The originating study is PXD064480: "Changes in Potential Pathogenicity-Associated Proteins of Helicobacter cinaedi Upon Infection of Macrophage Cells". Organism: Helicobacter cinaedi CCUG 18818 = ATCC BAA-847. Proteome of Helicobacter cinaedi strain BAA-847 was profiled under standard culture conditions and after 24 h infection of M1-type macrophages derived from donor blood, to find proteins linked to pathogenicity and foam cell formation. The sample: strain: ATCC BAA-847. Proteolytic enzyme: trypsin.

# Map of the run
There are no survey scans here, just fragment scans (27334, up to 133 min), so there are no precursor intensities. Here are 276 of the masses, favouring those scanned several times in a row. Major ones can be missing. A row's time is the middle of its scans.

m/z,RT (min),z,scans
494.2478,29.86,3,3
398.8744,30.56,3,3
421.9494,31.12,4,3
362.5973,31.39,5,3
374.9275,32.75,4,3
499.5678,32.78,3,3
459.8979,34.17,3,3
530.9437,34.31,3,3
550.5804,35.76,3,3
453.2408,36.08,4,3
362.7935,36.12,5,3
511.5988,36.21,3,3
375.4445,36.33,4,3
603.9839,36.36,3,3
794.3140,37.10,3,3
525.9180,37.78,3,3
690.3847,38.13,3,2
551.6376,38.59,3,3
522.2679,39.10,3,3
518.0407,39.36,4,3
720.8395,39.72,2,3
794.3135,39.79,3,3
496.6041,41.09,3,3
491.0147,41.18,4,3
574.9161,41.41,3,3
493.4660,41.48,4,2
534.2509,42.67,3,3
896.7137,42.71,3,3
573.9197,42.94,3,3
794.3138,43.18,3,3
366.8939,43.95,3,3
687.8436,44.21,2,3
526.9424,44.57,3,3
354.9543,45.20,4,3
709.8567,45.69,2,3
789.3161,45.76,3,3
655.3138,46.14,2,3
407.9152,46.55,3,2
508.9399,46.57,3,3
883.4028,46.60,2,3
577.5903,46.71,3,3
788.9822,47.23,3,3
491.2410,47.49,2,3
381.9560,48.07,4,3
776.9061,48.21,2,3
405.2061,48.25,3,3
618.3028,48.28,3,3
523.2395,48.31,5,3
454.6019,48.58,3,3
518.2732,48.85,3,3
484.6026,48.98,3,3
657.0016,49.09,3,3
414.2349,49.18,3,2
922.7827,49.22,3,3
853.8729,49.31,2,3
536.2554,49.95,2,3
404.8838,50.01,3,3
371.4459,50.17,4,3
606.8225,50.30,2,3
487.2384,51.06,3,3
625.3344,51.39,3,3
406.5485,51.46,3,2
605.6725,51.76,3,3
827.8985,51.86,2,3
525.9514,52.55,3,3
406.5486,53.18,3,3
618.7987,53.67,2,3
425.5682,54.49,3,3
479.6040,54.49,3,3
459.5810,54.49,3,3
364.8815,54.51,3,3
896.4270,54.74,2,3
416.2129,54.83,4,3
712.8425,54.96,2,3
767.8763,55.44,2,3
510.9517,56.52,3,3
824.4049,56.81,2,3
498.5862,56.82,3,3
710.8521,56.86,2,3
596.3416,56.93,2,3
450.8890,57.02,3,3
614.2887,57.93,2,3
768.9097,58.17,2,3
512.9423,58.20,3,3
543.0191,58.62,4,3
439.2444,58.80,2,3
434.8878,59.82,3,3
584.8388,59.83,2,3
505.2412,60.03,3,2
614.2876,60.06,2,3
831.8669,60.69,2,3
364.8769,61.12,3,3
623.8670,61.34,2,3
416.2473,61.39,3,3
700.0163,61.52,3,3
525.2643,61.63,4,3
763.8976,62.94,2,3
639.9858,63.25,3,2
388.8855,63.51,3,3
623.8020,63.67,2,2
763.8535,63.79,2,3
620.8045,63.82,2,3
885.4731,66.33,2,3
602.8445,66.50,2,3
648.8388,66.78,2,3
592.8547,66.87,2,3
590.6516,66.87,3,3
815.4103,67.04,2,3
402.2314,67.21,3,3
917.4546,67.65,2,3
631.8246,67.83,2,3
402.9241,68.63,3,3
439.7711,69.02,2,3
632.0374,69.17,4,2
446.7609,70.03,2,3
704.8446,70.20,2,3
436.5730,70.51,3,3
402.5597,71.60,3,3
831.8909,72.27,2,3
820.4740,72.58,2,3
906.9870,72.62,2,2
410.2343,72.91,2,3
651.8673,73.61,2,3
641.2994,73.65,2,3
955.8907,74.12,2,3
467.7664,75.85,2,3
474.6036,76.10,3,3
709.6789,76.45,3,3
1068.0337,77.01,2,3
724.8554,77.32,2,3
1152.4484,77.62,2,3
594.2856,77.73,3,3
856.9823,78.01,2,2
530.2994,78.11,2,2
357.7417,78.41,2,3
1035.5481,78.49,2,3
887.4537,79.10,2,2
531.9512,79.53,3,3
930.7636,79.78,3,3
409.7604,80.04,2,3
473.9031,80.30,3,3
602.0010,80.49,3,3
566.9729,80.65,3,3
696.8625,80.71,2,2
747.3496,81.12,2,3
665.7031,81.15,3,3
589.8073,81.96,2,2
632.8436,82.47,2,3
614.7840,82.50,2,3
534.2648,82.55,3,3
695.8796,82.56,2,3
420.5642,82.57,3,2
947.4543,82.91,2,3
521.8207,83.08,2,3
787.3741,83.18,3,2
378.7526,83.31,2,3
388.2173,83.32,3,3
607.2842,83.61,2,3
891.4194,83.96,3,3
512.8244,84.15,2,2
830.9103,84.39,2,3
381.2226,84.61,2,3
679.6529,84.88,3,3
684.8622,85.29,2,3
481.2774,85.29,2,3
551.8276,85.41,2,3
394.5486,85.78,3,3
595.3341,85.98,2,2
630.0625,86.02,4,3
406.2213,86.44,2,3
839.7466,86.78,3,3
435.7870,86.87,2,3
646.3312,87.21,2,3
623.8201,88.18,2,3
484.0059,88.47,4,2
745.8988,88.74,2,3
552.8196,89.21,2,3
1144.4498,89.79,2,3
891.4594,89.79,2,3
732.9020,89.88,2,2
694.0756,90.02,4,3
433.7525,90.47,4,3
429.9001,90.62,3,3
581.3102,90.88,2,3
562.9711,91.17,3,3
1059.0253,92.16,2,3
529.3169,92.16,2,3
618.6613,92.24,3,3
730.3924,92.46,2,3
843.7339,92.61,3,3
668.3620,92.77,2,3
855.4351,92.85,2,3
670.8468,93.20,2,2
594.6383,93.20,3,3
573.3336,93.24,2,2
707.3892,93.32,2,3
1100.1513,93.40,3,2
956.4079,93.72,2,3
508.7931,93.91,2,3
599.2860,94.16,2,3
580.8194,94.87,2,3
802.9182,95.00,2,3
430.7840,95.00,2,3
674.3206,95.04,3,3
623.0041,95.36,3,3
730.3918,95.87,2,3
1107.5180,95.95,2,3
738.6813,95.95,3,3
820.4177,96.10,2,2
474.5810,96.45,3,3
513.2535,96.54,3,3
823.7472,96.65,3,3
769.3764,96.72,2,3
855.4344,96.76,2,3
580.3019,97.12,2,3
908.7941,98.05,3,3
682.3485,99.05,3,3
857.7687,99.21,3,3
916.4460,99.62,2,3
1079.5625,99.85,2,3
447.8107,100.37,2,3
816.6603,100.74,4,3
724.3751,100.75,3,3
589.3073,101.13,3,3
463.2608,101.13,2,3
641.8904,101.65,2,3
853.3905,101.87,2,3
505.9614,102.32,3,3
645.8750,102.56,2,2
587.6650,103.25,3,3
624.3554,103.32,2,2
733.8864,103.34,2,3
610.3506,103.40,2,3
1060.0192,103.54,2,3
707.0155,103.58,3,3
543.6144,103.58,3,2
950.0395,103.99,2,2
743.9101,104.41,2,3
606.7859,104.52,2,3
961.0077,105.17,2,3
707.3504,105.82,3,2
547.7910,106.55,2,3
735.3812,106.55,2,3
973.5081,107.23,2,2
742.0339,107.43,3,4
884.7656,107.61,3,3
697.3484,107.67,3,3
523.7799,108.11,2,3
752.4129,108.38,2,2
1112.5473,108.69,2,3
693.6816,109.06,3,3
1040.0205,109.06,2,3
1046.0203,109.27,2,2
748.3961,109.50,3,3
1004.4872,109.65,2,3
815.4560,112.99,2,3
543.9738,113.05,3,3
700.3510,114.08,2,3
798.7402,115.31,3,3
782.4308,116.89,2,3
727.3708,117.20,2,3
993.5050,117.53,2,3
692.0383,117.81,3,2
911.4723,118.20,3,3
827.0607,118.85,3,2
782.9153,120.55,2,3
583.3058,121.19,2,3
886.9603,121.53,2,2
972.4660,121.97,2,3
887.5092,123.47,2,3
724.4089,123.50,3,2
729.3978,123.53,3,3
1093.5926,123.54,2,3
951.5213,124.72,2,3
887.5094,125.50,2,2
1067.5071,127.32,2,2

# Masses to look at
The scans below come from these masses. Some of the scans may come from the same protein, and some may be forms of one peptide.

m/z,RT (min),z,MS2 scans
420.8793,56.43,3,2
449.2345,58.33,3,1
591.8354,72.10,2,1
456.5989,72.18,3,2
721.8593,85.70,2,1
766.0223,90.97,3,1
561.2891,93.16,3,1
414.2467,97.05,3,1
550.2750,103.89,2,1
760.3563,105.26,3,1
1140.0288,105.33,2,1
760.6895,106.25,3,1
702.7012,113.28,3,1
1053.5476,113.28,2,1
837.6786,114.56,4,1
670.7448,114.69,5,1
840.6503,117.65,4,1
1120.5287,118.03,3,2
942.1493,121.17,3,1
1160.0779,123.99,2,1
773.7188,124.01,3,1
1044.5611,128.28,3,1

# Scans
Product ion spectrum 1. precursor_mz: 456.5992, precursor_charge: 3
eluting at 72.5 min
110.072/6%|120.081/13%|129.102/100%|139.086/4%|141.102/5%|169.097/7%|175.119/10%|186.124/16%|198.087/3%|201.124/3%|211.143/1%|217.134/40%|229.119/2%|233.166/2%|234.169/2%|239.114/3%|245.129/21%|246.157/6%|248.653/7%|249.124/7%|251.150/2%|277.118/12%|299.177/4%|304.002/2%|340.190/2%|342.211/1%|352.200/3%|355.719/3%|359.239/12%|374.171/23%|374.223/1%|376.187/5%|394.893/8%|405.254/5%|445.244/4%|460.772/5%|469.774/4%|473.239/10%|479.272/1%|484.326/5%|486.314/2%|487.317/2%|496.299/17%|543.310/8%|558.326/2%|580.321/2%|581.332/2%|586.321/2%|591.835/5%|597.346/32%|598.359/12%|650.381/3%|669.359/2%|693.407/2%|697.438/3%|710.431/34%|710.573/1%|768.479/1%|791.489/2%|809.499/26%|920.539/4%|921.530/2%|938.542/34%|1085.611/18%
Peptide: GKPFEVLTHLAR
Est. probability: 0.99
Fragment matches:
175.119  y1
246.157  y2
359.239  y3
496.299  y4
248.653  y4^2
597.346  y5
299.177  y5^2
710.431  y6
355.719  y6^2
809.499  y7
405.254  y7^2
938.542  y8
469.774  y8^2
1085.611  y9
543.310  y9^2
591.835  y10^2
394.893  y10^3
186.124  b2
342.211  y3-NH3
479.272  y4-NH3
580.321  y5-NH3
693.407  y6-NH3
791.489  y7-H2O
920.539  y8-H2O
460.772  y8-H2O^2
169.097  b2-NH3
201.124  EV-CO internal
217.134  PF-CO internal
229.119  EV internal
239.114  TH internal
245.129  PF internal
249.124  FE-CO internal
251.150  HL internal
277.118  FE internal
352.200  LTH internal
374.171  PFE internal
376.187  FEV internal
473.239  PFEV internal
586.321  PFEVL internal
110.072  immonium H
120.081  immonium F

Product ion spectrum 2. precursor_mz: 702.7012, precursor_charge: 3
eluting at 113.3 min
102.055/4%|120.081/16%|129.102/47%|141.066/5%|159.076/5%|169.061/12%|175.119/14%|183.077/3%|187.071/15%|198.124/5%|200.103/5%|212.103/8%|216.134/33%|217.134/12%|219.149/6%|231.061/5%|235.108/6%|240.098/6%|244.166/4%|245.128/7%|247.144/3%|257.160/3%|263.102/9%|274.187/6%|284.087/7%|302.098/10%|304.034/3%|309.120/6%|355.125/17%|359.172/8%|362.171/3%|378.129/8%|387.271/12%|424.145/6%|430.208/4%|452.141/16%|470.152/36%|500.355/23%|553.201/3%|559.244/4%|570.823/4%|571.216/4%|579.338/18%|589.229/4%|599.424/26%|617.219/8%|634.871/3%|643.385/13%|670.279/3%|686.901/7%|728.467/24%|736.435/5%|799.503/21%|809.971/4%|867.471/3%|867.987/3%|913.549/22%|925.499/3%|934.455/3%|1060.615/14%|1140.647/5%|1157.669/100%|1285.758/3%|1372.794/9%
Peptide: EGADDFVSKPFNAEVLLVR
Est. probability: 0.99
Fragment matches:
175.119  y1
274.187  y2
387.271  y3
500.355  y4
599.424  y5
728.467  y6
799.503  y7
913.549  y8
1060.615  y9
1157.669  y10
579.338  y10^2
1285.758  y11
643.385  y11^2
1372.794  y12
686.901  y12^2
736.435  y13^2
809.971  y14^2
187.071  b2
257.160  y2-NH3
1140.647  y10-NH3
570.823  y10-NH3^2
634.871  y11-NH3^2
169.061  b2-H2O
240.098  b3-H2O
355.125  b4-H2O
470.152  b5-H2O
617.219  b6-H2O
102.055  a1
159.076  a2
198.124  SK-H2O internal
216.134  SK internal
217.134  PF-CO internal
219.149  FV-CO internal
231.061  DD internal
235.108  DF-CO internal
245.128  PF internal
247.144  FV internal
263.102  DF internal
302.098  ADD internal
359.172  PFN internal
362.171  DFV internal
378.129  DDF internal
430.208  PFNA internal
120.081  immonium F

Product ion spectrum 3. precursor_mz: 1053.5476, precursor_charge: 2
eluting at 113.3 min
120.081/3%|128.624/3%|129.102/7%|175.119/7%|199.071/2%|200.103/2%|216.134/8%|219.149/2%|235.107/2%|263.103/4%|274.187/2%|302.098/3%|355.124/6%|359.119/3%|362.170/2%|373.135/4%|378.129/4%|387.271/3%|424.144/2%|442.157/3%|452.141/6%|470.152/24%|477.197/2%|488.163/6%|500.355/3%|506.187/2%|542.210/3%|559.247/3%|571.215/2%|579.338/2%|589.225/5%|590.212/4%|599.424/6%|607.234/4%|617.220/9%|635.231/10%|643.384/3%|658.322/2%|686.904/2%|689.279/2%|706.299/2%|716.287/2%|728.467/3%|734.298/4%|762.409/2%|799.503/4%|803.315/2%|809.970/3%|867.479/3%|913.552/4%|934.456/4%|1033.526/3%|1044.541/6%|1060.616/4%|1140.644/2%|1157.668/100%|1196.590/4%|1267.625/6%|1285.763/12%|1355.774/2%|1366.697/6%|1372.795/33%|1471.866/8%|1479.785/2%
The same neutral mass as scan 2, at another charge and at about the same time. The peaks in common include scan 2's y9, y10, y10^2, y11, y11^2, y12, y12^2 and y14^2.
Peptide: EGADDFVSKPFNAEVLLVR
Est. probability: 0.99
Fragment matches:
175.119  y1
274.187  y2
387.271  y3
500.355  y4
599.424  y5
728.467  y6
799.503  y7
913.552  y8
1060.616  y9
1157.668  y10
579.338  y10^2
1285.763  y11
643.384  y11^2
1372.795  y12
686.904  y12^2
1471.866  y13
809.970  y14^2
867.479  y15^2
373.135  b4
488.163  b5
635.231  b6
734.298  b7
1140.644  y10-NH3
1355.774  y12-NH3
355.124  b4-H2O
470.152  b5-H2O
617.220  b6-H2O
716.287  b7-H2O
803.315  b8-H2O
607.234  a6
706.299  a7
1044.541  p-H2O^2
216.134  SK internal
235.107  DF-CO internal
263.103  DF internal
302.098  ADD internal
359.119  GADD internal
362.170  DFV internal
378.129  DDF internal
477.197  DDFV internal
559.247  PFNAE internal
658.322  PFNAEV internal
120.081  immonium F

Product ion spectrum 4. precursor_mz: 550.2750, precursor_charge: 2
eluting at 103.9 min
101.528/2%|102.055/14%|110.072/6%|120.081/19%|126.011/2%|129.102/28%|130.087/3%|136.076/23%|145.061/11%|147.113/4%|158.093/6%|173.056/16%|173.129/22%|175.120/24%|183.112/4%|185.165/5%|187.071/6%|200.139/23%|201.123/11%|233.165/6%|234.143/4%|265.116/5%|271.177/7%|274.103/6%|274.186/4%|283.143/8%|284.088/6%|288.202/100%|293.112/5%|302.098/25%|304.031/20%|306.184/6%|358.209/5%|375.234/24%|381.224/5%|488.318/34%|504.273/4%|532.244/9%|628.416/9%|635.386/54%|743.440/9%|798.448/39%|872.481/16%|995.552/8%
Peptide: DGEYFISIR
Est. probability: 0.99
Fragment matches:
175.120  y1
288.202  y2
375.234  y3
488.318  y4
635.386  y5
798.448  y6
173.056  b2
302.098  b3
158.093  y1-NH3
271.177  y2-NH3
358.209  y3-NH3
284.088  b3-H2O
145.061  a2
274.103  a3
173.129  IS-CO internal
183.112  IS-H2O internal
187.071  GE internal
201.123  IS internal
265.116  EY-CO internal
293.112  EY internal
102.055  immonium E
120.081  immonium F
136.076  immonium Y

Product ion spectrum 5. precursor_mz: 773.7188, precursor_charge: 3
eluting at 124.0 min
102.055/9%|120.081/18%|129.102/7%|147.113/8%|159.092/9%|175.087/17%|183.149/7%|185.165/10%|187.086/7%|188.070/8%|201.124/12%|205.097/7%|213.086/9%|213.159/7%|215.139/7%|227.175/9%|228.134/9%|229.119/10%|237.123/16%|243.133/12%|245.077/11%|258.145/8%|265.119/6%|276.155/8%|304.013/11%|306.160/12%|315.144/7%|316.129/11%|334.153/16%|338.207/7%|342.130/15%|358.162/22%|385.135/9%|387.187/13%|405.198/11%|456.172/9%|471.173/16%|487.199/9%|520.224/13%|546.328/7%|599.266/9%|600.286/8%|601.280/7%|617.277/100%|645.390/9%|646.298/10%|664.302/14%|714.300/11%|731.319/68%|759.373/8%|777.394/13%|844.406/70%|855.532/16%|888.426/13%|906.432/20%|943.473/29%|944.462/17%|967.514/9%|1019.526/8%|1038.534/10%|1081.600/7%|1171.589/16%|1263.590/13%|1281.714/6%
Peptide: FWGSSVIEIEDLVINPDEEK
Est. probability: 0.99
Fragment matches:
147.113  y1
276.155  y2
405.198  y3
520.224  y4
617.277  y5
731.319  y6
844.406  y7
943.473  y8
1171.589  y10
334.153  b2
664.302  b6
777.394  b7
906.432  b8
1019.526  b9
1263.590  b11
129.102  y1-H2O
258.145  y2-H2O
387.187  y3-H2O
599.266  y5-H2O
714.300  y6-NH3
646.298  b6-H2O
888.426  b8-H2O
306.160  a2
185.165  VI-CO internal
201.124  DL-CO internal
213.086  PD internal
213.159  VI internal
215.139  IE-CO internal
228.134  IN internal
229.119  DL internal
243.133  IE internal
245.077  ED internal
342.130  PDE internal
358.162  IED internal
456.172  NPDE internal
471.173  PDEE internal
102.055  immonium E
120.081  immonium F
159.092  immonium W

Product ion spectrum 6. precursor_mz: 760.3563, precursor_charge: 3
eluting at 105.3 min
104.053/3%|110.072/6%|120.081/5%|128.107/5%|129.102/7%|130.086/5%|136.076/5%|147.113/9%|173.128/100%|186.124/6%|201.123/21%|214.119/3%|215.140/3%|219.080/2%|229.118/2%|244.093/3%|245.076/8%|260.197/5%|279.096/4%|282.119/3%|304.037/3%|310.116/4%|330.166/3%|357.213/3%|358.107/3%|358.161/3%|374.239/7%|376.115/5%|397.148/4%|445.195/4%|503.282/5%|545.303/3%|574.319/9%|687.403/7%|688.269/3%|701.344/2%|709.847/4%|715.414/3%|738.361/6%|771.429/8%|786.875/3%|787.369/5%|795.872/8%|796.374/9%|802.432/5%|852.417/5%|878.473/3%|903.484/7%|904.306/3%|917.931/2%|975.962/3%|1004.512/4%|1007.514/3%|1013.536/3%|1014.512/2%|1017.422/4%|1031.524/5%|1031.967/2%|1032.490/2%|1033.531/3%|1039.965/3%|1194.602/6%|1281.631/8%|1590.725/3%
Peptide: SIEDMLN[Deamidated]GHSYQTDIAENLK
Est. probability: 0.99
Fragment matches:
147.113  y1
260.197  y2
374.239  y3
503.282  y4
574.319  y5
687.403  y6
802.432  y7
903.484  y8
1031.524  y9
1194.602  y10
1281.631  y11
709.847  y12^2
738.361  y13^2
1590.725  y14
795.872  y14^2
852.417  y15^2
917.931  y16^2
1039.965  y18^2
201.123  b2
330.166  b3
445.195  b4
129.102  y1-H2O
130.086  y1-NH3
357.213  y3-NH3
1013.536  y9-H2O
1014.512  y9-NH3
701.344  y12-NH3^2
786.875  y14-H2O^2
787.369  y14-NH3^2
173.128  a2
229.118  LN[Deamidated] internal
244.093  EN internal
245.076  ED internal
282.119  GHS internal
310.116  N[Deamidated]GH internal
358.107  EDM-H2O internal
358.161  IED internal
376.115  EDM internal
397.148  N[Deamidated]GHS internal
104.053  immonium M
110.072  immonium H
136.076  immonium Y
796.374  y14^2+i

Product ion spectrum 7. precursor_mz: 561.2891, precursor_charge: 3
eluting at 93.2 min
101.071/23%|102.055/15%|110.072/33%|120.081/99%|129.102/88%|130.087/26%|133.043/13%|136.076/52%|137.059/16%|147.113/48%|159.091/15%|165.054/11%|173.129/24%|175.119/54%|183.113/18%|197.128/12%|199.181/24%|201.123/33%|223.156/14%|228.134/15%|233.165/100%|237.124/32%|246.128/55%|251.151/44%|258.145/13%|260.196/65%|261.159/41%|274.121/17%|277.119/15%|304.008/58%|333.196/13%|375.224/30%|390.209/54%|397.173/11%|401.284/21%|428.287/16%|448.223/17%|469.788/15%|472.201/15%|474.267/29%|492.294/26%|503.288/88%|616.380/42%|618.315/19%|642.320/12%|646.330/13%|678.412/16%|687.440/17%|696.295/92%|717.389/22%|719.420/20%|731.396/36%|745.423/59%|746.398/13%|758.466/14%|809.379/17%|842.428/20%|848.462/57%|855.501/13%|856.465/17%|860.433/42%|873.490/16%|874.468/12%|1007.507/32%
Peptide: HLNTDDIQEILSQR
Est. probability: 0.99
Fragment matches:
175.119  y1
390.209  y3
503.288  y4
616.380  y5
745.423  y6
873.490  y7
251.151  b2
696.295  b6
809.379  b7
223.156  a2
472.201  DDIQ internal
101.071  immonium Q
102.055  immonium E
110.072  immonium H

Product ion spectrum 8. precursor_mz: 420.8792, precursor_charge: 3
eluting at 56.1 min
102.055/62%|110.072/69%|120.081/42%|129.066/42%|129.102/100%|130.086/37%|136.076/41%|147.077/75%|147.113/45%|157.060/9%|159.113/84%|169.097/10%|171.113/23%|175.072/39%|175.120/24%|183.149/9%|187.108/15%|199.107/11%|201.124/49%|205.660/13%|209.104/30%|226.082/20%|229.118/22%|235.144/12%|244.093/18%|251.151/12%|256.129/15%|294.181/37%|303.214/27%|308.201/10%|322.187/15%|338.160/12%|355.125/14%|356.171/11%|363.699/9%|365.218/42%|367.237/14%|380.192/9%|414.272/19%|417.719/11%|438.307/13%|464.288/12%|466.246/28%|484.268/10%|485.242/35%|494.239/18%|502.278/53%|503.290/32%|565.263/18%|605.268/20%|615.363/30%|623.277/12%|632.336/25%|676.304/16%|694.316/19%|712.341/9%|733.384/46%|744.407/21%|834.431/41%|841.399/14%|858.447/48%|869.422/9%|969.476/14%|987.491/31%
Peptide: SSVENELHAFK
Est. probability: 0.99
Fragment matches:
147.113  y1
294.181  y2
365.218  y3
502.278  y4
615.363  y5
744.407  y6
858.447  y7
987.491  y8
175.072  b2
129.102  y1-H2O
130.086  y1-NH3
484.268  y4-H2O
363.699  y6-H2O^2
969.476  y8-H2O
157.060  b2-H2O
256.129  b3-H2O
147.077  a2
322.187  LHA internal
356.171  HAF internal
380.192  ELH internal
494.239  NELH internal
102.055  immonium E
110.072  immonium H
120.081  immonium F
Probable second peptide in the scan: VKIPPLTPTTEAEKR [z=4] - y1 175.120, y2 303.214, b4 438.307, y4 503.290, y5 632.336, y6 733.384, y7 834.431

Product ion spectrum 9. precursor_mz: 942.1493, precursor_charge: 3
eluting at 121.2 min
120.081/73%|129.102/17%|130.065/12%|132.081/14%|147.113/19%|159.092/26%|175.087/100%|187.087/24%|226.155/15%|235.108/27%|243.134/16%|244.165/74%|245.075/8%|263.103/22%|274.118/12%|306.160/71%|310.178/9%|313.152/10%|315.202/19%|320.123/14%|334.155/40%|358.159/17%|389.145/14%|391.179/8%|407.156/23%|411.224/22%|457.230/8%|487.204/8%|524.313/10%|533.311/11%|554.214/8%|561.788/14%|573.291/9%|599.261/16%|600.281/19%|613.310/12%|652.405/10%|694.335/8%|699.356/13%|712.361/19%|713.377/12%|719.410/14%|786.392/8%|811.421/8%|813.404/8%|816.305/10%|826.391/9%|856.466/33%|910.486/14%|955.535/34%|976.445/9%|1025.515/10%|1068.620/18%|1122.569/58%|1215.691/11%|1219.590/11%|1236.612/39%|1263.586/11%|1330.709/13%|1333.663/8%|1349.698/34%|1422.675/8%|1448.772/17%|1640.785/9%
Relative to scan 5, the neutral mass is about 505.29 Da heavier. Recurring here: scan 5's b2, b11 and y1. Shifted by that mass: scan 5's y3 to 910.486 (y7 here), y4 to 1025.515 (y8 here), y5 to 1122.569 (y9 here), y6 to 1236.612 (y10 here), y7 to 1349.698 (y11 here).
Peptide: FWGSSVIEIEDLVINPDEEKITYK
Est. probability: 0.99
Fragment matches:
147.113  y1
310.178  y2
411.224  y3
524.313  y4
652.405  y5
910.486  y7
1025.515  y8
1122.569  y9
561.788  y9^2
1236.612  y10
1349.698  y11
1448.772  y12
334.155  b2
391.179  b3
1263.586  b11
129.102  y1-H2O
1219.590  y10-NH3
306.160  a2
358.159  IED internal
457.230  EDLV internal
487.204  EIED internal
120.081  immonium F
159.092  immonium W
Probable second peptide in the scan: DFGSFDFIVHSVAFAPK [z=2] - y2 244.165, b2 263.103, y3 315.202, b3 320.123, b4 407.156, y5 533.311, y7 719.410, y8 856.466, y9 955.535, y10 1068.620, y11 1215.691, y12 1330.709, b13 1422.675, b15 1640.785

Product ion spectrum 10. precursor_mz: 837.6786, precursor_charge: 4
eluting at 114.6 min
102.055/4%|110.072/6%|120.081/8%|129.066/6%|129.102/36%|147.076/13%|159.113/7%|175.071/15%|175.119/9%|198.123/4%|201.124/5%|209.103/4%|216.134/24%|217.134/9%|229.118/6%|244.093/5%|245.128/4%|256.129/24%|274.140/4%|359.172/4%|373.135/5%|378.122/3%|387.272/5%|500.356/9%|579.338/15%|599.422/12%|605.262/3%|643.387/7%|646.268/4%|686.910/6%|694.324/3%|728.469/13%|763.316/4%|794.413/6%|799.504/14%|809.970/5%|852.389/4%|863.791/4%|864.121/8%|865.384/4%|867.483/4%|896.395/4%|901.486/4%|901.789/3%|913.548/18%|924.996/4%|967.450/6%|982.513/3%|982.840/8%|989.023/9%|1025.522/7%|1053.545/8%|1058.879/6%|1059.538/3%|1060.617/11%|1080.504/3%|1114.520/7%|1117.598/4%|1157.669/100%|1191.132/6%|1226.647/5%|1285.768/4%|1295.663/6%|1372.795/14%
Relative to scan 2, the neutral mass is about 1241.60 Da heavier. The peaks in common include that scan's y9, y10, y10^2, y11, y11^2, y12, y12^2 and y14^2.
Peptide: SSVENELHAFKEGADDFVSKPFNAEVLLVR
Est. probability: 0.99
Fragment matches:
175.119  y1
387.272  y3
500.356  y4
599.422  y5
728.469  y6
799.504  y7
913.548  y8
1060.617  y9
1157.669  y10
579.338  y10^2
1285.768  y11
643.387  y11^2
1372.795  y12
686.910  y12^2
809.970  y14^2
867.483  y15^2
924.996  y16^2
989.023  y18^2
1053.545  y19^2
1117.598  y20^2
1191.132  y21^2
1226.647  y22^2
863.791  y23^3
901.486  y24^3
982.513  y26^3
175.071  b2
274.140  b3
646.268  b6
967.450  b9
1114.520  b10
865.384  b16^2
256.129  b3-H2O
147.076  a2
129.066  GA internal
198.123  SK-H2O internal
201.124  VE-CO internal
209.103  HA internal
216.134  SK internal
217.134  PF-CO internal
229.118  VE internal
244.093  EN internal
245.128  PF internal
359.172  PFN internal
373.135  ENE internal
102.055  immonium E
110.072  immonium H
120.081  immonium F
864.121  y23^3+i
982.840  y26^3+i

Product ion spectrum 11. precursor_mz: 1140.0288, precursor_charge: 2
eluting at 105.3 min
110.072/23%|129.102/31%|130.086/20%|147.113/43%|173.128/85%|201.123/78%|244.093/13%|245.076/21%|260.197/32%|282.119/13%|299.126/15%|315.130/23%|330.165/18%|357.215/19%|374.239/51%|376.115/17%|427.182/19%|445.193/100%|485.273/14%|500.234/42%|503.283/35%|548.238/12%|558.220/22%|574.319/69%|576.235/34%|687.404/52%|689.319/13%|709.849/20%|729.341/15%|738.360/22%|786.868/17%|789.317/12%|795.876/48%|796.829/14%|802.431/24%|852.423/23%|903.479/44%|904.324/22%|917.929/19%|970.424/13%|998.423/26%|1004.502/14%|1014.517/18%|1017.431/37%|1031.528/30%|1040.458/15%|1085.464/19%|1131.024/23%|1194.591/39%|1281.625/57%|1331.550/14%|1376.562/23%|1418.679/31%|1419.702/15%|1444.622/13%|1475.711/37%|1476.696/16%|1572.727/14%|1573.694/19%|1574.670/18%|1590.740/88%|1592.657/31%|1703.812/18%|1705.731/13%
The same neutral mass as scan 6, at another charge and at about the same time. Recurring here: scan 6's y10, y11, y12^2, y13^2, y14, y14^2, y15^2 and y16^2.
Peptide: SIEDMLN[Deamidated]GHSYQTDIAENLK
Est. probability: 0.99
Fragment matches:
147.113  y1
260.197  y2
374.239  y3
503.283  y4
574.319  y5
687.404  y6
802.431  y7
903.479  y8
1031.528  y9
1194.591  y10
1281.625  y11
1418.679  y12
709.849  y12^2
1475.711  y13
738.360  y13^2
1590.740  y14
795.876  y14^2
1703.812  y15
852.423  y15^2
917.929  y16^2
201.123  b2
330.165  b3
445.193  b4
576.235  b5
689.319  b6
998.423  b9
1085.464  b10
1376.562  b12
1592.657  b14
796.829  b14^2
1705.731  b15
129.102  y1-H2O
130.086  y1-NH3
357.215  y3-NH3
485.273  y4-H2O
1014.517  y9-NH3
1572.727  y14-H2O
786.868  y14-H2O^2
427.182  b4-H2O
558.220  b5-H2O
173.128  a2
548.238  a5
970.424  a9
1131.024  p-H2O^2
244.093  EN internal
245.076  ED internal
282.119  GHS internal
315.130  AEN internal
376.115  EDM internal
110.072  immonium H

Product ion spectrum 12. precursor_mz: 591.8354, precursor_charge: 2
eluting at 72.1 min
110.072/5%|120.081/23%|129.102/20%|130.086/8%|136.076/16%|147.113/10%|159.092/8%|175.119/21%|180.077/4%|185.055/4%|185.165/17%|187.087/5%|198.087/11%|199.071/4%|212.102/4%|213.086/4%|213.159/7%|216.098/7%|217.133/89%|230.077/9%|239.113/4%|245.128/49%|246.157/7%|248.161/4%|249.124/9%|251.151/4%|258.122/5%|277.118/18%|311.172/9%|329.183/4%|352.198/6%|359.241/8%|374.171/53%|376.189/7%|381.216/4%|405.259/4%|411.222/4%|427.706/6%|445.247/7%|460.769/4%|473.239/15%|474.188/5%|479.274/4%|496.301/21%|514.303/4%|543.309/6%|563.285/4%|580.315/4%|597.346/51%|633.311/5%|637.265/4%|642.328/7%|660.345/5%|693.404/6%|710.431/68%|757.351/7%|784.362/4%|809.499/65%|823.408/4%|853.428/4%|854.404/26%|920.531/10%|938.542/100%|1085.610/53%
Against scan 1, the neutral mass is about 185.12 Da lighter. The peaks in common include that scan's y3, y4, y5, y6, y7, y8, y9 and y9^2.
Peptide: PFEVLTHLAR
Est. probability: 0.99
Fragment matches:
175.119  y1
246.157  y2
359.241  y3
496.301  y4
597.346  y5
710.431  y6
809.499  y7
938.542  y8
1085.610  y9
543.309  y9^2
245.128  b2
374.171  b3
473.239  b4
479.274  y4-NH3
580.315  y5-NH3
693.404  y6-NH3
920.531  y8-H2O
460.769  y8-H2O^2
217.133  a2
445.247  a4
185.165  VL-CO internal
213.159  VL internal
239.113  TH internal
249.124  FE-CO internal
251.151  HL internal
277.118  FE internal
352.198  LTH internal
376.189  FEV internal
110.072  immonium H
120.081  immonium F

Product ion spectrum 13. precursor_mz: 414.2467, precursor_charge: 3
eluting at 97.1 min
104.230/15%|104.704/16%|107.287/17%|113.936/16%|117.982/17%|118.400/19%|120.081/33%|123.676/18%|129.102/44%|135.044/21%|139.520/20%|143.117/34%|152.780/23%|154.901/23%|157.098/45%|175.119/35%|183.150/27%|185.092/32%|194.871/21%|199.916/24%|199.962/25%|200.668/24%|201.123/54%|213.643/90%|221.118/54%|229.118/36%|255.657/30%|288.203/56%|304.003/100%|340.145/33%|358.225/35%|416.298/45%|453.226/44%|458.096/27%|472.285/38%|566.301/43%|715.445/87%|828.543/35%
Peptide: SPLDLGEILKR
Est. probability: 0.98
Fragment matches:
175.119  y1
416.298  y3
715.445  y6
358.225  y6^2
472.285  y8^2
185.092  b2
157.098  a2

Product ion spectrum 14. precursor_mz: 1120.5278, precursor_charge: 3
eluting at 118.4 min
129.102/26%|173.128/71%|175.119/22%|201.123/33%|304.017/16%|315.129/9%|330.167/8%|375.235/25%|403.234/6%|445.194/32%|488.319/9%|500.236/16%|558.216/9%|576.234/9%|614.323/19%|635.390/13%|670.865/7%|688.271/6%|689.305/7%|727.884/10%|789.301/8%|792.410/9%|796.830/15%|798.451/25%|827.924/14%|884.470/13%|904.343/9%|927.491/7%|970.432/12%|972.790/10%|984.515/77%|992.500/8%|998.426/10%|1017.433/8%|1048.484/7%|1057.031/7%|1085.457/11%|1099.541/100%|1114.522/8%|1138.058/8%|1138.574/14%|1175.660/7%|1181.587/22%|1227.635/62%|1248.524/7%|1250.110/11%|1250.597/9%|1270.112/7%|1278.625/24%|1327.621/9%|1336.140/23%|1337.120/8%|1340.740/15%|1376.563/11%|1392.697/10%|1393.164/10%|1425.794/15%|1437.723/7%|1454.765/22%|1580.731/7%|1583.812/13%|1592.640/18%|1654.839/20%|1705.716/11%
Relative to scan 6, the neutral mass is about 1080.51 Da heavier. Recurring here: that scan's b2, b3 and b4. Shifted by that mass, divided by the ion's charge: scan 6's y1 to 1227.635 (y10 here), y3 to 1454.765 (y12 here), y4 to 1583.812 (y13 here), y5 to 1654.839 (y14 here), y12^2 to 1250.110 (y21^2 here).
Peptide: SIEDMLN[Deamidated]GHSYQTDIAENLKDGEYFISIR
Est. probability: 0.99
Fragment matches:
175.119  y1
375.235  y3
488.319  y4
635.390  y5
798.451  y6
927.491  y7
984.515  y8
1099.541  y9
1227.635  y10
614.323  y10^2
670.865  y11^2
1454.765  y12
727.884  y12^2
1583.812  y13
792.410  y13^2
1654.839  y14
827.924  y14^2
884.470  y15^2
992.500  y17^2
1138.058  y19^2
1181.587  y20^2
1250.110  y21^2
1278.625  y22^2
1336.140  y23^2
201.123  b2
330.167  b3
445.194  b4
576.234  b5
998.426  b9
1085.457  b10
1248.524  b11
1376.563  b12
1592.640  b14
796.830  b14^2
1705.716  b15
1437.723  y12-NH3
1270.112  y22-NH3^2
1327.621  y23-NH3^2
558.216  b5-H2O
173.128  a2
970.432  a9
1114.522  p-H2O^3
315.129  AEN internal

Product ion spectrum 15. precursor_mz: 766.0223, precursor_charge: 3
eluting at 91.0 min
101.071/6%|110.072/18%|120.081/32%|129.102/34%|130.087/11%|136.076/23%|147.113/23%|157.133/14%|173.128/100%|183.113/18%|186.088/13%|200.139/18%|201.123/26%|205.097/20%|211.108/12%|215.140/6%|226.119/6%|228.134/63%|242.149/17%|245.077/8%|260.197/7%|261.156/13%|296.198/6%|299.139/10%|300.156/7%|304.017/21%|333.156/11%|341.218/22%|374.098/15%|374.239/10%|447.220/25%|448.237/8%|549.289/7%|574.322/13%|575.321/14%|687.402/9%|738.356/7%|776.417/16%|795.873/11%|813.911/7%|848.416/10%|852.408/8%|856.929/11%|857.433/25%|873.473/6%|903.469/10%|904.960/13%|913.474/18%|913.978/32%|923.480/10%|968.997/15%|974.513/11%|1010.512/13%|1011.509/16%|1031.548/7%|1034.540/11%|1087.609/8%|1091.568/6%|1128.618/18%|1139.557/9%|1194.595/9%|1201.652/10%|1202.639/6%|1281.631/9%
Peptide: SIEDM[Oxidation]LN[Deamidated]GHSYQTDIAENLK at M+1
Est. probability: 0.90
Fragment matches:
147.113  y1
260.197  y2
374.239  y3
574.322  y5
687.402  y6
903.469  y8
1194.595  y10
1281.631  y11
738.356  y13^2
795.873  y14^2
852.408  y15^2
201.123  b2
129.102  y1-H2O
130.087  y1-NH3
183.113  b2-H2O
173.128  a2
300.156  DIA internal
101.071  immonium Q
110.072  immonium H
136.076  immonium Y
575.321  y5+i

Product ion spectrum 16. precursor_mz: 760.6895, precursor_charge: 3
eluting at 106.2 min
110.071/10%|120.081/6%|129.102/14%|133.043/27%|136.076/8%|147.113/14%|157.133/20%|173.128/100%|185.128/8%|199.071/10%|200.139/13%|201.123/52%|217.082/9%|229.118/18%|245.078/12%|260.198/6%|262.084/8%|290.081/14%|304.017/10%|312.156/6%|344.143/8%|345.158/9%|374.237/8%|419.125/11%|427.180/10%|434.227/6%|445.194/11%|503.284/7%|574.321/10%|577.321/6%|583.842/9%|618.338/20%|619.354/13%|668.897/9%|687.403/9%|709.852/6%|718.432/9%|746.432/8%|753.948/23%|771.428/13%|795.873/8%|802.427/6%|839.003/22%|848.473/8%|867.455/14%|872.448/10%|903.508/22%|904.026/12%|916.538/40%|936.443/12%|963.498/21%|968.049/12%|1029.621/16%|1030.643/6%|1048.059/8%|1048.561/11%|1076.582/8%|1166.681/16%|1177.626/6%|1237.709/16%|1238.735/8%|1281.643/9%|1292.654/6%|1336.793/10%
Peptide: SIEDMLN[Deamidated]GHSYQTDIAENLK at M+1
Est. probability: 0.90
Fragment matches:
147.113  y1
260.198  y2
374.237  y3
503.284  y4
574.321  y5
687.403  y6
802.427  y7
1281.643  y11
709.852  y12^2
795.873  y14^2
201.123  b2
445.194  b4
129.102  y1-H2O
312.156  b3-H2O
427.180  b4-H2O
173.128  a2
110.071  immonium H
136.076  immonium Y

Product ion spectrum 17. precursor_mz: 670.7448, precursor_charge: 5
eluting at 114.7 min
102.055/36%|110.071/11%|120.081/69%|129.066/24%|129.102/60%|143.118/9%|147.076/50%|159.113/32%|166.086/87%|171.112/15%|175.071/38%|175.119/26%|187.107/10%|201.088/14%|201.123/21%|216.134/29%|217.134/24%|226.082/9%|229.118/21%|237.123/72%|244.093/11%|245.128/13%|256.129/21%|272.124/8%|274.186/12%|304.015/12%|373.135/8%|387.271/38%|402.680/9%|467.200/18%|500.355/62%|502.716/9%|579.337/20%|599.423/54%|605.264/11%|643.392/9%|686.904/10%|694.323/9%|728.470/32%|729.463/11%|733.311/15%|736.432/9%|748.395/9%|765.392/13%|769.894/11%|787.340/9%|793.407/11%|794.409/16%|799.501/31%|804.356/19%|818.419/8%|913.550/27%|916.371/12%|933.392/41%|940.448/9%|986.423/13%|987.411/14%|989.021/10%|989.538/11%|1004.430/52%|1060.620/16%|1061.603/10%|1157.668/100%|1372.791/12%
Peptide: SSVENELHAFKEGADDFVSKPFNAEVLLVR at M+2
Est. probability: 0.95
Fragment matches:
175.119  y1
274.186  y2
387.271  y3
500.355  y4
599.423  y5
728.470  y6
799.501  y7
913.550  y8
1060.620  y9
1157.668  y10
579.337  y10^2
643.392  y11^2
1372.791  y12
686.904  y12^2
736.432  y13^2
989.021  y18^2
794.409  y21^3
175.071  b2
256.129  b3-H2O
147.076  a2
129.066  GA internal
159.113  SV-CO internal
187.107  SV internal
201.088  AE internal
201.123  VE-CO internal
216.134  SK internal
217.134  PF-CO internal
226.082  EN-H2O internal
229.118  VE internal
244.093  EN internal
245.128  PF internal
373.135  ENE internal
102.055  immonium E
110.071  immonium H
120.081  immonium F

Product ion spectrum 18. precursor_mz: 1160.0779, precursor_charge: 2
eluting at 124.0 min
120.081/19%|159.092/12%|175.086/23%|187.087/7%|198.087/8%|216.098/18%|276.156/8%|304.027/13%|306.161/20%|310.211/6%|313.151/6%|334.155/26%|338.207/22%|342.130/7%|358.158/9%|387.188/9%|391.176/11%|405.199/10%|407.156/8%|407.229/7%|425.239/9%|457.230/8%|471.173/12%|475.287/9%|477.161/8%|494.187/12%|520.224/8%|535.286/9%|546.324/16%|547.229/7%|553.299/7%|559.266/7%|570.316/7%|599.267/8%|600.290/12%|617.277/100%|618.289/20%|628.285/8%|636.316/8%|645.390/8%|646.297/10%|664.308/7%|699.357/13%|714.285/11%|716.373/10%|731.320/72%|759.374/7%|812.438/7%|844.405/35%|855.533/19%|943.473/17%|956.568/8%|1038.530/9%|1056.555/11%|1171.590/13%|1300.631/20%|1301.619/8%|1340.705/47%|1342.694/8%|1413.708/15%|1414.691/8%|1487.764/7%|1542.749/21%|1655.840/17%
The same neutral mass as scan 5, at another charge and at about the same time. The peaks in common include scan 5's y2, y3, y4, y5, y6, y7, y8 and y10.
Peptide: FWGSSVIEIEDLVINPDEEK
Est. probability: 0.99
Fragment matches:
276.156  y2
405.199  y3
520.224  y4
617.277  y5
731.320  y6
844.405  y7
943.473  y8
1056.555  y9
1171.590  y10
1300.631  y11
1413.708  y12
1542.749  y13
1655.840  y14
334.155  b2
391.176  b3
664.308  b6
387.188  y3-H2O
599.267  y5-H2O
547.229  b5-H2O
646.297  b6-H2O
306.161  a2
636.316  a6
342.130  PDE internal
358.158  IED internal
457.230  EDLV internal
471.173  PDEE internal
120.081  immonium F
159.092  immonium W

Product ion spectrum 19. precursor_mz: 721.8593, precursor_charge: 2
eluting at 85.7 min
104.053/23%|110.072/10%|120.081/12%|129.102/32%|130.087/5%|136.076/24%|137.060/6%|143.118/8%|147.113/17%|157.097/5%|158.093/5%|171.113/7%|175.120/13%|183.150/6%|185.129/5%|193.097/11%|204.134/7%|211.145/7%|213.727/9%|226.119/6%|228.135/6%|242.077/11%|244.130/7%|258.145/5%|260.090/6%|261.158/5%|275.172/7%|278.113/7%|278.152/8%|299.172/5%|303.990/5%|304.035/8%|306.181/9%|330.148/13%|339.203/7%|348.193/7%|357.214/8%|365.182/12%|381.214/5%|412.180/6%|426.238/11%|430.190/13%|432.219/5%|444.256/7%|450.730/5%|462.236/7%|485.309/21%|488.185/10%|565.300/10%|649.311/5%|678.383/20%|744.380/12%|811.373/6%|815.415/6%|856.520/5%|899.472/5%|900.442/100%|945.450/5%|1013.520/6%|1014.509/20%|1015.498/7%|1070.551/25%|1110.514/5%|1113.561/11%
Peptide: DSGIGIPLEEQER
Est. probability: 0.99
Fragment matches:
175.120  y1
432.219  y3
900.442  y7
450.730  y7^2
1013.520  y8
1070.551  y9
260.090  b3
430.190  b5
158.093  y1-NH3
242.077  b3-H2O
412.180  b5-H2O
228.135  GIG internal
258.145  SGI internal

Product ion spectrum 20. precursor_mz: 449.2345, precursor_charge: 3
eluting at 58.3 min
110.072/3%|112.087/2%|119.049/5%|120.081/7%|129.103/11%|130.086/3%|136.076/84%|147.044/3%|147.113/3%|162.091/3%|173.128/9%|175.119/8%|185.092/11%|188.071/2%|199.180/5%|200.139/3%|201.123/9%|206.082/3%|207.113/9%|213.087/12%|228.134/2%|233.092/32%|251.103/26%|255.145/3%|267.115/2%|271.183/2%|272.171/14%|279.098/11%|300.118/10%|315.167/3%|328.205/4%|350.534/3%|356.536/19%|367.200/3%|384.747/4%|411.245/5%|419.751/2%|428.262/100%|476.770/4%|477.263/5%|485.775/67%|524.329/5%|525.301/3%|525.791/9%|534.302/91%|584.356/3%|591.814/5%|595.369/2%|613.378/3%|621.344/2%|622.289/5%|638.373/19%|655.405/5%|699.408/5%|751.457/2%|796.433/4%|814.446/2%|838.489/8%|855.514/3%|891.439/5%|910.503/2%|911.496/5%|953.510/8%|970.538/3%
Peptide: YDPDSINLRPR
Est. probability: 0.99
Fragment matches:
175.119  y1
272.171  y2
271.183  y4^2
655.405  y5
328.205  y5^2
384.747  y6^2
855.514  y7
428.262  y7^2
970.538  y8
485.775  y8^2
534.302  y9^2
356.536  y9^3
591.814  y10^2
279.098  b2
255.145  y2-NH3
411.245  y3-NH3
524.329  y4-NH3
638.373  y5-NH3
751.457  y6-NH3
838.489  y7-NH3
419.751  y7-NH3^2
953.510  y8-NH3
476.770  y8-H2O^2
477.263  y8-NH3^2
525.301  y9-H2O^2
525.791  y9-NH3^2
251.103  a2
173.128  SI-CO internal
185.092  DP-CO internal
200.139  IN-CO internal
201.123  SI internal
213.087  DP internal
228.134  IN internal
300.118  PDS internal
315.167  SIN internal
112.087  immonium R-NH3
136.076  immonium Y

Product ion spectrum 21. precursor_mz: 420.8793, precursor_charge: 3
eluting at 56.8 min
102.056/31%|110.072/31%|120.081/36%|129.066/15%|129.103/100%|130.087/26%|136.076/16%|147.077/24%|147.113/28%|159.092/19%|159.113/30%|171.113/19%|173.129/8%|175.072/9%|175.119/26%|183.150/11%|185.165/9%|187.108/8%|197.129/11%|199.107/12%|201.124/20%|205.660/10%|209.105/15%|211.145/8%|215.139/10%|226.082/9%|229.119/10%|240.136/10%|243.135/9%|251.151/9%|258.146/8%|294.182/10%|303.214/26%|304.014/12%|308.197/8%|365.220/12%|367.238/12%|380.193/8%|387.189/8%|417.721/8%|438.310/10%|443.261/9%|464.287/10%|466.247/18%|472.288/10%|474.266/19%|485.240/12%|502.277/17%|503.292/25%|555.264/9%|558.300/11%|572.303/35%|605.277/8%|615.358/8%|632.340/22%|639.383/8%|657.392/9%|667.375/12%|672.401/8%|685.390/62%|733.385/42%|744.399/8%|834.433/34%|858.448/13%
Same precursor as scan 8. The peaks in common include that scan's b2, y1, y2, y3, y4, y5, y6 and y7.
Peptide: SSVENELHAFK
Est. probability: 0.99
Fragment matches:
147.113  y1
294.182  y2
365.220  y3
502.277  y4
615.358  y5
744.399  y6
858.448  y7
175.072  b2
129.103  y1-H2O
130.087  y1-NH3
485.240  y8-H2O^2
147.077  a2
380.193  ELH internal
102.056  immonium E
110.072  immonium H
120.081  immonium F

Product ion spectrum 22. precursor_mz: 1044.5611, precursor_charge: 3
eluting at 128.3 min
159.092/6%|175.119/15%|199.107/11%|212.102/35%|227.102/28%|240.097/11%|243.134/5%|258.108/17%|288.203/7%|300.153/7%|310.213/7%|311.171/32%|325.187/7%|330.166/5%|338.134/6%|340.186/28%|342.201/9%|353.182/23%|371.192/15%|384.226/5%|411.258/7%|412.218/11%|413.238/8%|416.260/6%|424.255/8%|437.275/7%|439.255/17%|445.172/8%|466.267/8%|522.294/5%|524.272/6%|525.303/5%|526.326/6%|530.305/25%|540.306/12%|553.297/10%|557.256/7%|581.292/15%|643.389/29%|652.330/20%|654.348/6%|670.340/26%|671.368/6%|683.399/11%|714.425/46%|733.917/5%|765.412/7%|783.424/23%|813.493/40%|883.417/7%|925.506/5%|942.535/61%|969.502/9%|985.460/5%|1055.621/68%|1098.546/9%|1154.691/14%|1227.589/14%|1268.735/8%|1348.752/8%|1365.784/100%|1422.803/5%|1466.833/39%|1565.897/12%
Peptide: EQLLDAIWEEPELVTPNVIEVAINQIR
Est. probability: 0.99
Fragment matches:
175.119  y1
288.203  y2
416.260  y3
530.305  y4
643.389  y5
714.425  y6
813.493  y7
942.535  y8
1055.621  y9
1154.691  y10
1268.735  y11
1365.784  y12
683.399  y12^2
1466.833  y13
733.917  y13^2
1565.897  y14
258.108  b2
371.192  b3
670.340  b6
783.424  b7
969.502  b8
1098.546  b9
1227.589  b10
925.506  y8-NH3
1348.752  y12-NH3
240.097  b2-H2O
353.182  b3-H2O
466.267  b4-H2O
581.292  b5-H2O
652.330  b6-H2O
765.412  b7-H2O
199.107  TP internal
212.102  PN internal
227.102  EP internal
243.134  EL internal
300.153  LDA internal
311.171  PNV internal
340.186  PEL internal
342.201  LLD internal
411.258  LVTP internal
412.218  VTPN internal
413.238  LLDA internal
424.255  PNVI internal
439.255  PELV internal
445.172  WEE internal
540.306  PELVT internal
553.297  PNVIE internal
159.092  immonium W

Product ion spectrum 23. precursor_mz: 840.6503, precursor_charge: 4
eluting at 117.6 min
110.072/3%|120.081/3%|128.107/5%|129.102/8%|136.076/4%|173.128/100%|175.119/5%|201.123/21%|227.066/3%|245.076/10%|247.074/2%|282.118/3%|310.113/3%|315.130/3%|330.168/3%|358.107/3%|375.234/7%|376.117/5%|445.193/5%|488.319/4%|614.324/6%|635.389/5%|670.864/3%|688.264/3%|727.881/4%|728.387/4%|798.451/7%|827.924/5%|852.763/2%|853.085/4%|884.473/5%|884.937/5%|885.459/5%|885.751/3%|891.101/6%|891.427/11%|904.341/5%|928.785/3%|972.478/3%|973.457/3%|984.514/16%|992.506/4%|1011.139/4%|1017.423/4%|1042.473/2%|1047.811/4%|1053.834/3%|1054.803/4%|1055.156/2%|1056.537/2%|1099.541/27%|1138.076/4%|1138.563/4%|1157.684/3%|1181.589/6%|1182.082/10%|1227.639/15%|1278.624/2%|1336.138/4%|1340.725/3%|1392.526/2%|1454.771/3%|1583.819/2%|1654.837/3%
The same neutral mass as scan 14, at another charge. Recurring here: scan 14's y14, y14^2, y15^2, y17^2, y19^2, y20^2, y22^2 and y23^2.
Peptide: SIEDMLN[Deamidated]GHSYQTDIAENLKDGEYFISIR
Est. probability: 0.95
Fragment matches:
175.119  y1
375.234  y3
488.319  y4
635.389  y5
798.451  y6
984.514  y8
1099.541  y9
1227.639  y10
614.324  y10^2
1340.725  y11
670.864  y11^2
1454.771  y12
727.881  y12^2
1583.819  y13
1654.837  y14
827.924  y14^2
884.473  y15^2
992.506  y17^2
1056.537  y18^2
1138.076  y19^2
1181.589  y20^2
1278.624  y22^2
852.763  y22^3
1336.138  y23^2
891.101  y23^3
928.785  y24^3
972.478  y25^3
1053.834  y27^3
201.123  b2
330.168  b3
445.193  b4
173.128  a2
227.066  ED-H2O internal
245.076  ED internal
247.074  DM internal
310.113  N[Deamidated]GH internal
315.130  AEN internal
358.107  EDM-H2O internal
376.117  EDM internal
110.072  immonium H
120.081  immonium F
136.076  immonium Y
728.387  y12^2+i
1182.082  y20^2+i

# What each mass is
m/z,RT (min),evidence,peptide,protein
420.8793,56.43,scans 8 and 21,SSVENELHAFK,Two-component system response regulator (A0AAI8MM62)
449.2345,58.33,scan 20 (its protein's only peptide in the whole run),YDPDSINLRPR,HNH endonuclease domain-containing protein (A0AAI8QFW1) (rests on one peptide)
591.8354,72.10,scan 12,PFEVLTHLAR,Two-component system response regulator (A0AAI8MM62)
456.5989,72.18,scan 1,GKPFEVLTHLAR,Two-component system response regulator (A0AAI8MM62)
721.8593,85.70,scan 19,DSGIGIPLEEQER,histidine kinase (A0AAI8MMM1)
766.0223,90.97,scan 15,SIEDM[Oxidation]LN[Deamidated]GHSYQTDIAENLK at M+1,Two-component system response regulator (A0AAI8MM62)
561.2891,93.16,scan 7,HLNTDDIQEILSQR,histidine kinase (A0AAI8MMM1)
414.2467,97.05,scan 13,SPLDLGEILKR,histidine kinase (A0AAI8MMM1)
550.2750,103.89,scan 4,DGEYFISIR,Two-component system response regulator (A0AAI8MM62)
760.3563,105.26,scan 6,SIEDMLN[Deamidated]GHSYQTDIAENLK,Two-component system response regulator (A0AAI8MM62)
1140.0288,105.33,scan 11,SIEDMLN[Deamidated]GHSYQTDIAENLK,Two-component system response regulator (A0AAI8MM62)
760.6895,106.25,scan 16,SIEDMLN[Deamidated]GHSYQTDIAENLK at M+1,Two-component system response regulator (A0AAI8MM62)
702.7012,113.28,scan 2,EGADDFVSKPFNAEVLLVR,Two-component system response regulator (A0AAI8MM62)
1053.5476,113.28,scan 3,EGADDFVSKPFNAEVLLVR,Two-component system response regulator (A0AAI8MM62)
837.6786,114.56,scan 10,SSVENELHAFKEGADDFVSKPFNAEVLLVR,Two-component system response regulator (A0AAI8MM62)
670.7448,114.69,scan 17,SSVENELHAFKEGADDFVSKPFNAEVLLVR at M+2,Two-component system response regulator (A0AAI8MM62)
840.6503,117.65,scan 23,SIEDMLN[Deamidated]GHSYQTDIAENLKDGEYFISIR,Two-component system response regulator (A0AAI8MM62)
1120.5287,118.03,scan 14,SIEDMLN[Deamidated]GHSYQTDIAENLKDGEYFISIR,Two-component system response regulator (A0AAI8MM62)
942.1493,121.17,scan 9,FWGSSVIEIEDLVINPDEEKITYK,Two-component system response regulator (A0AAI8MM62)
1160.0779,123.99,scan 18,FWGSSVIEIEDLVINPDEEK,Two-component system response regulator (A0AAI8MM62)
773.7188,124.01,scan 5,FWGSSVIEIEDLVINPDEEK,Two-component system response regulator (A0AAI8MM62)
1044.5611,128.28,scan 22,EQLLDAIWEEPELVTPNVIEVAINQIR,Two-component system response regulator (A0AAI8MM62)

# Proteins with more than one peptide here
- Scans 1, 2, 3, 4, 5, 6, 8, 9, 10, 11, 12, 14, 15, 16, 17, 18, 21, 22 and 23: 11 peptides of Two-component system response regulator (HCBAA847_0895, A0AAI8MM62). These scans cover residues 12-40, 79-108, 115-138, 146-157 and 166-192 of its 223 residues.
- Scans 7, 13 and 19: 3 peptides of histidine kinase (HCBAA847_0470, A0AAI8MMM1). These scans cover residues 46-59, 417-427 and 499-511 of its 568 residues.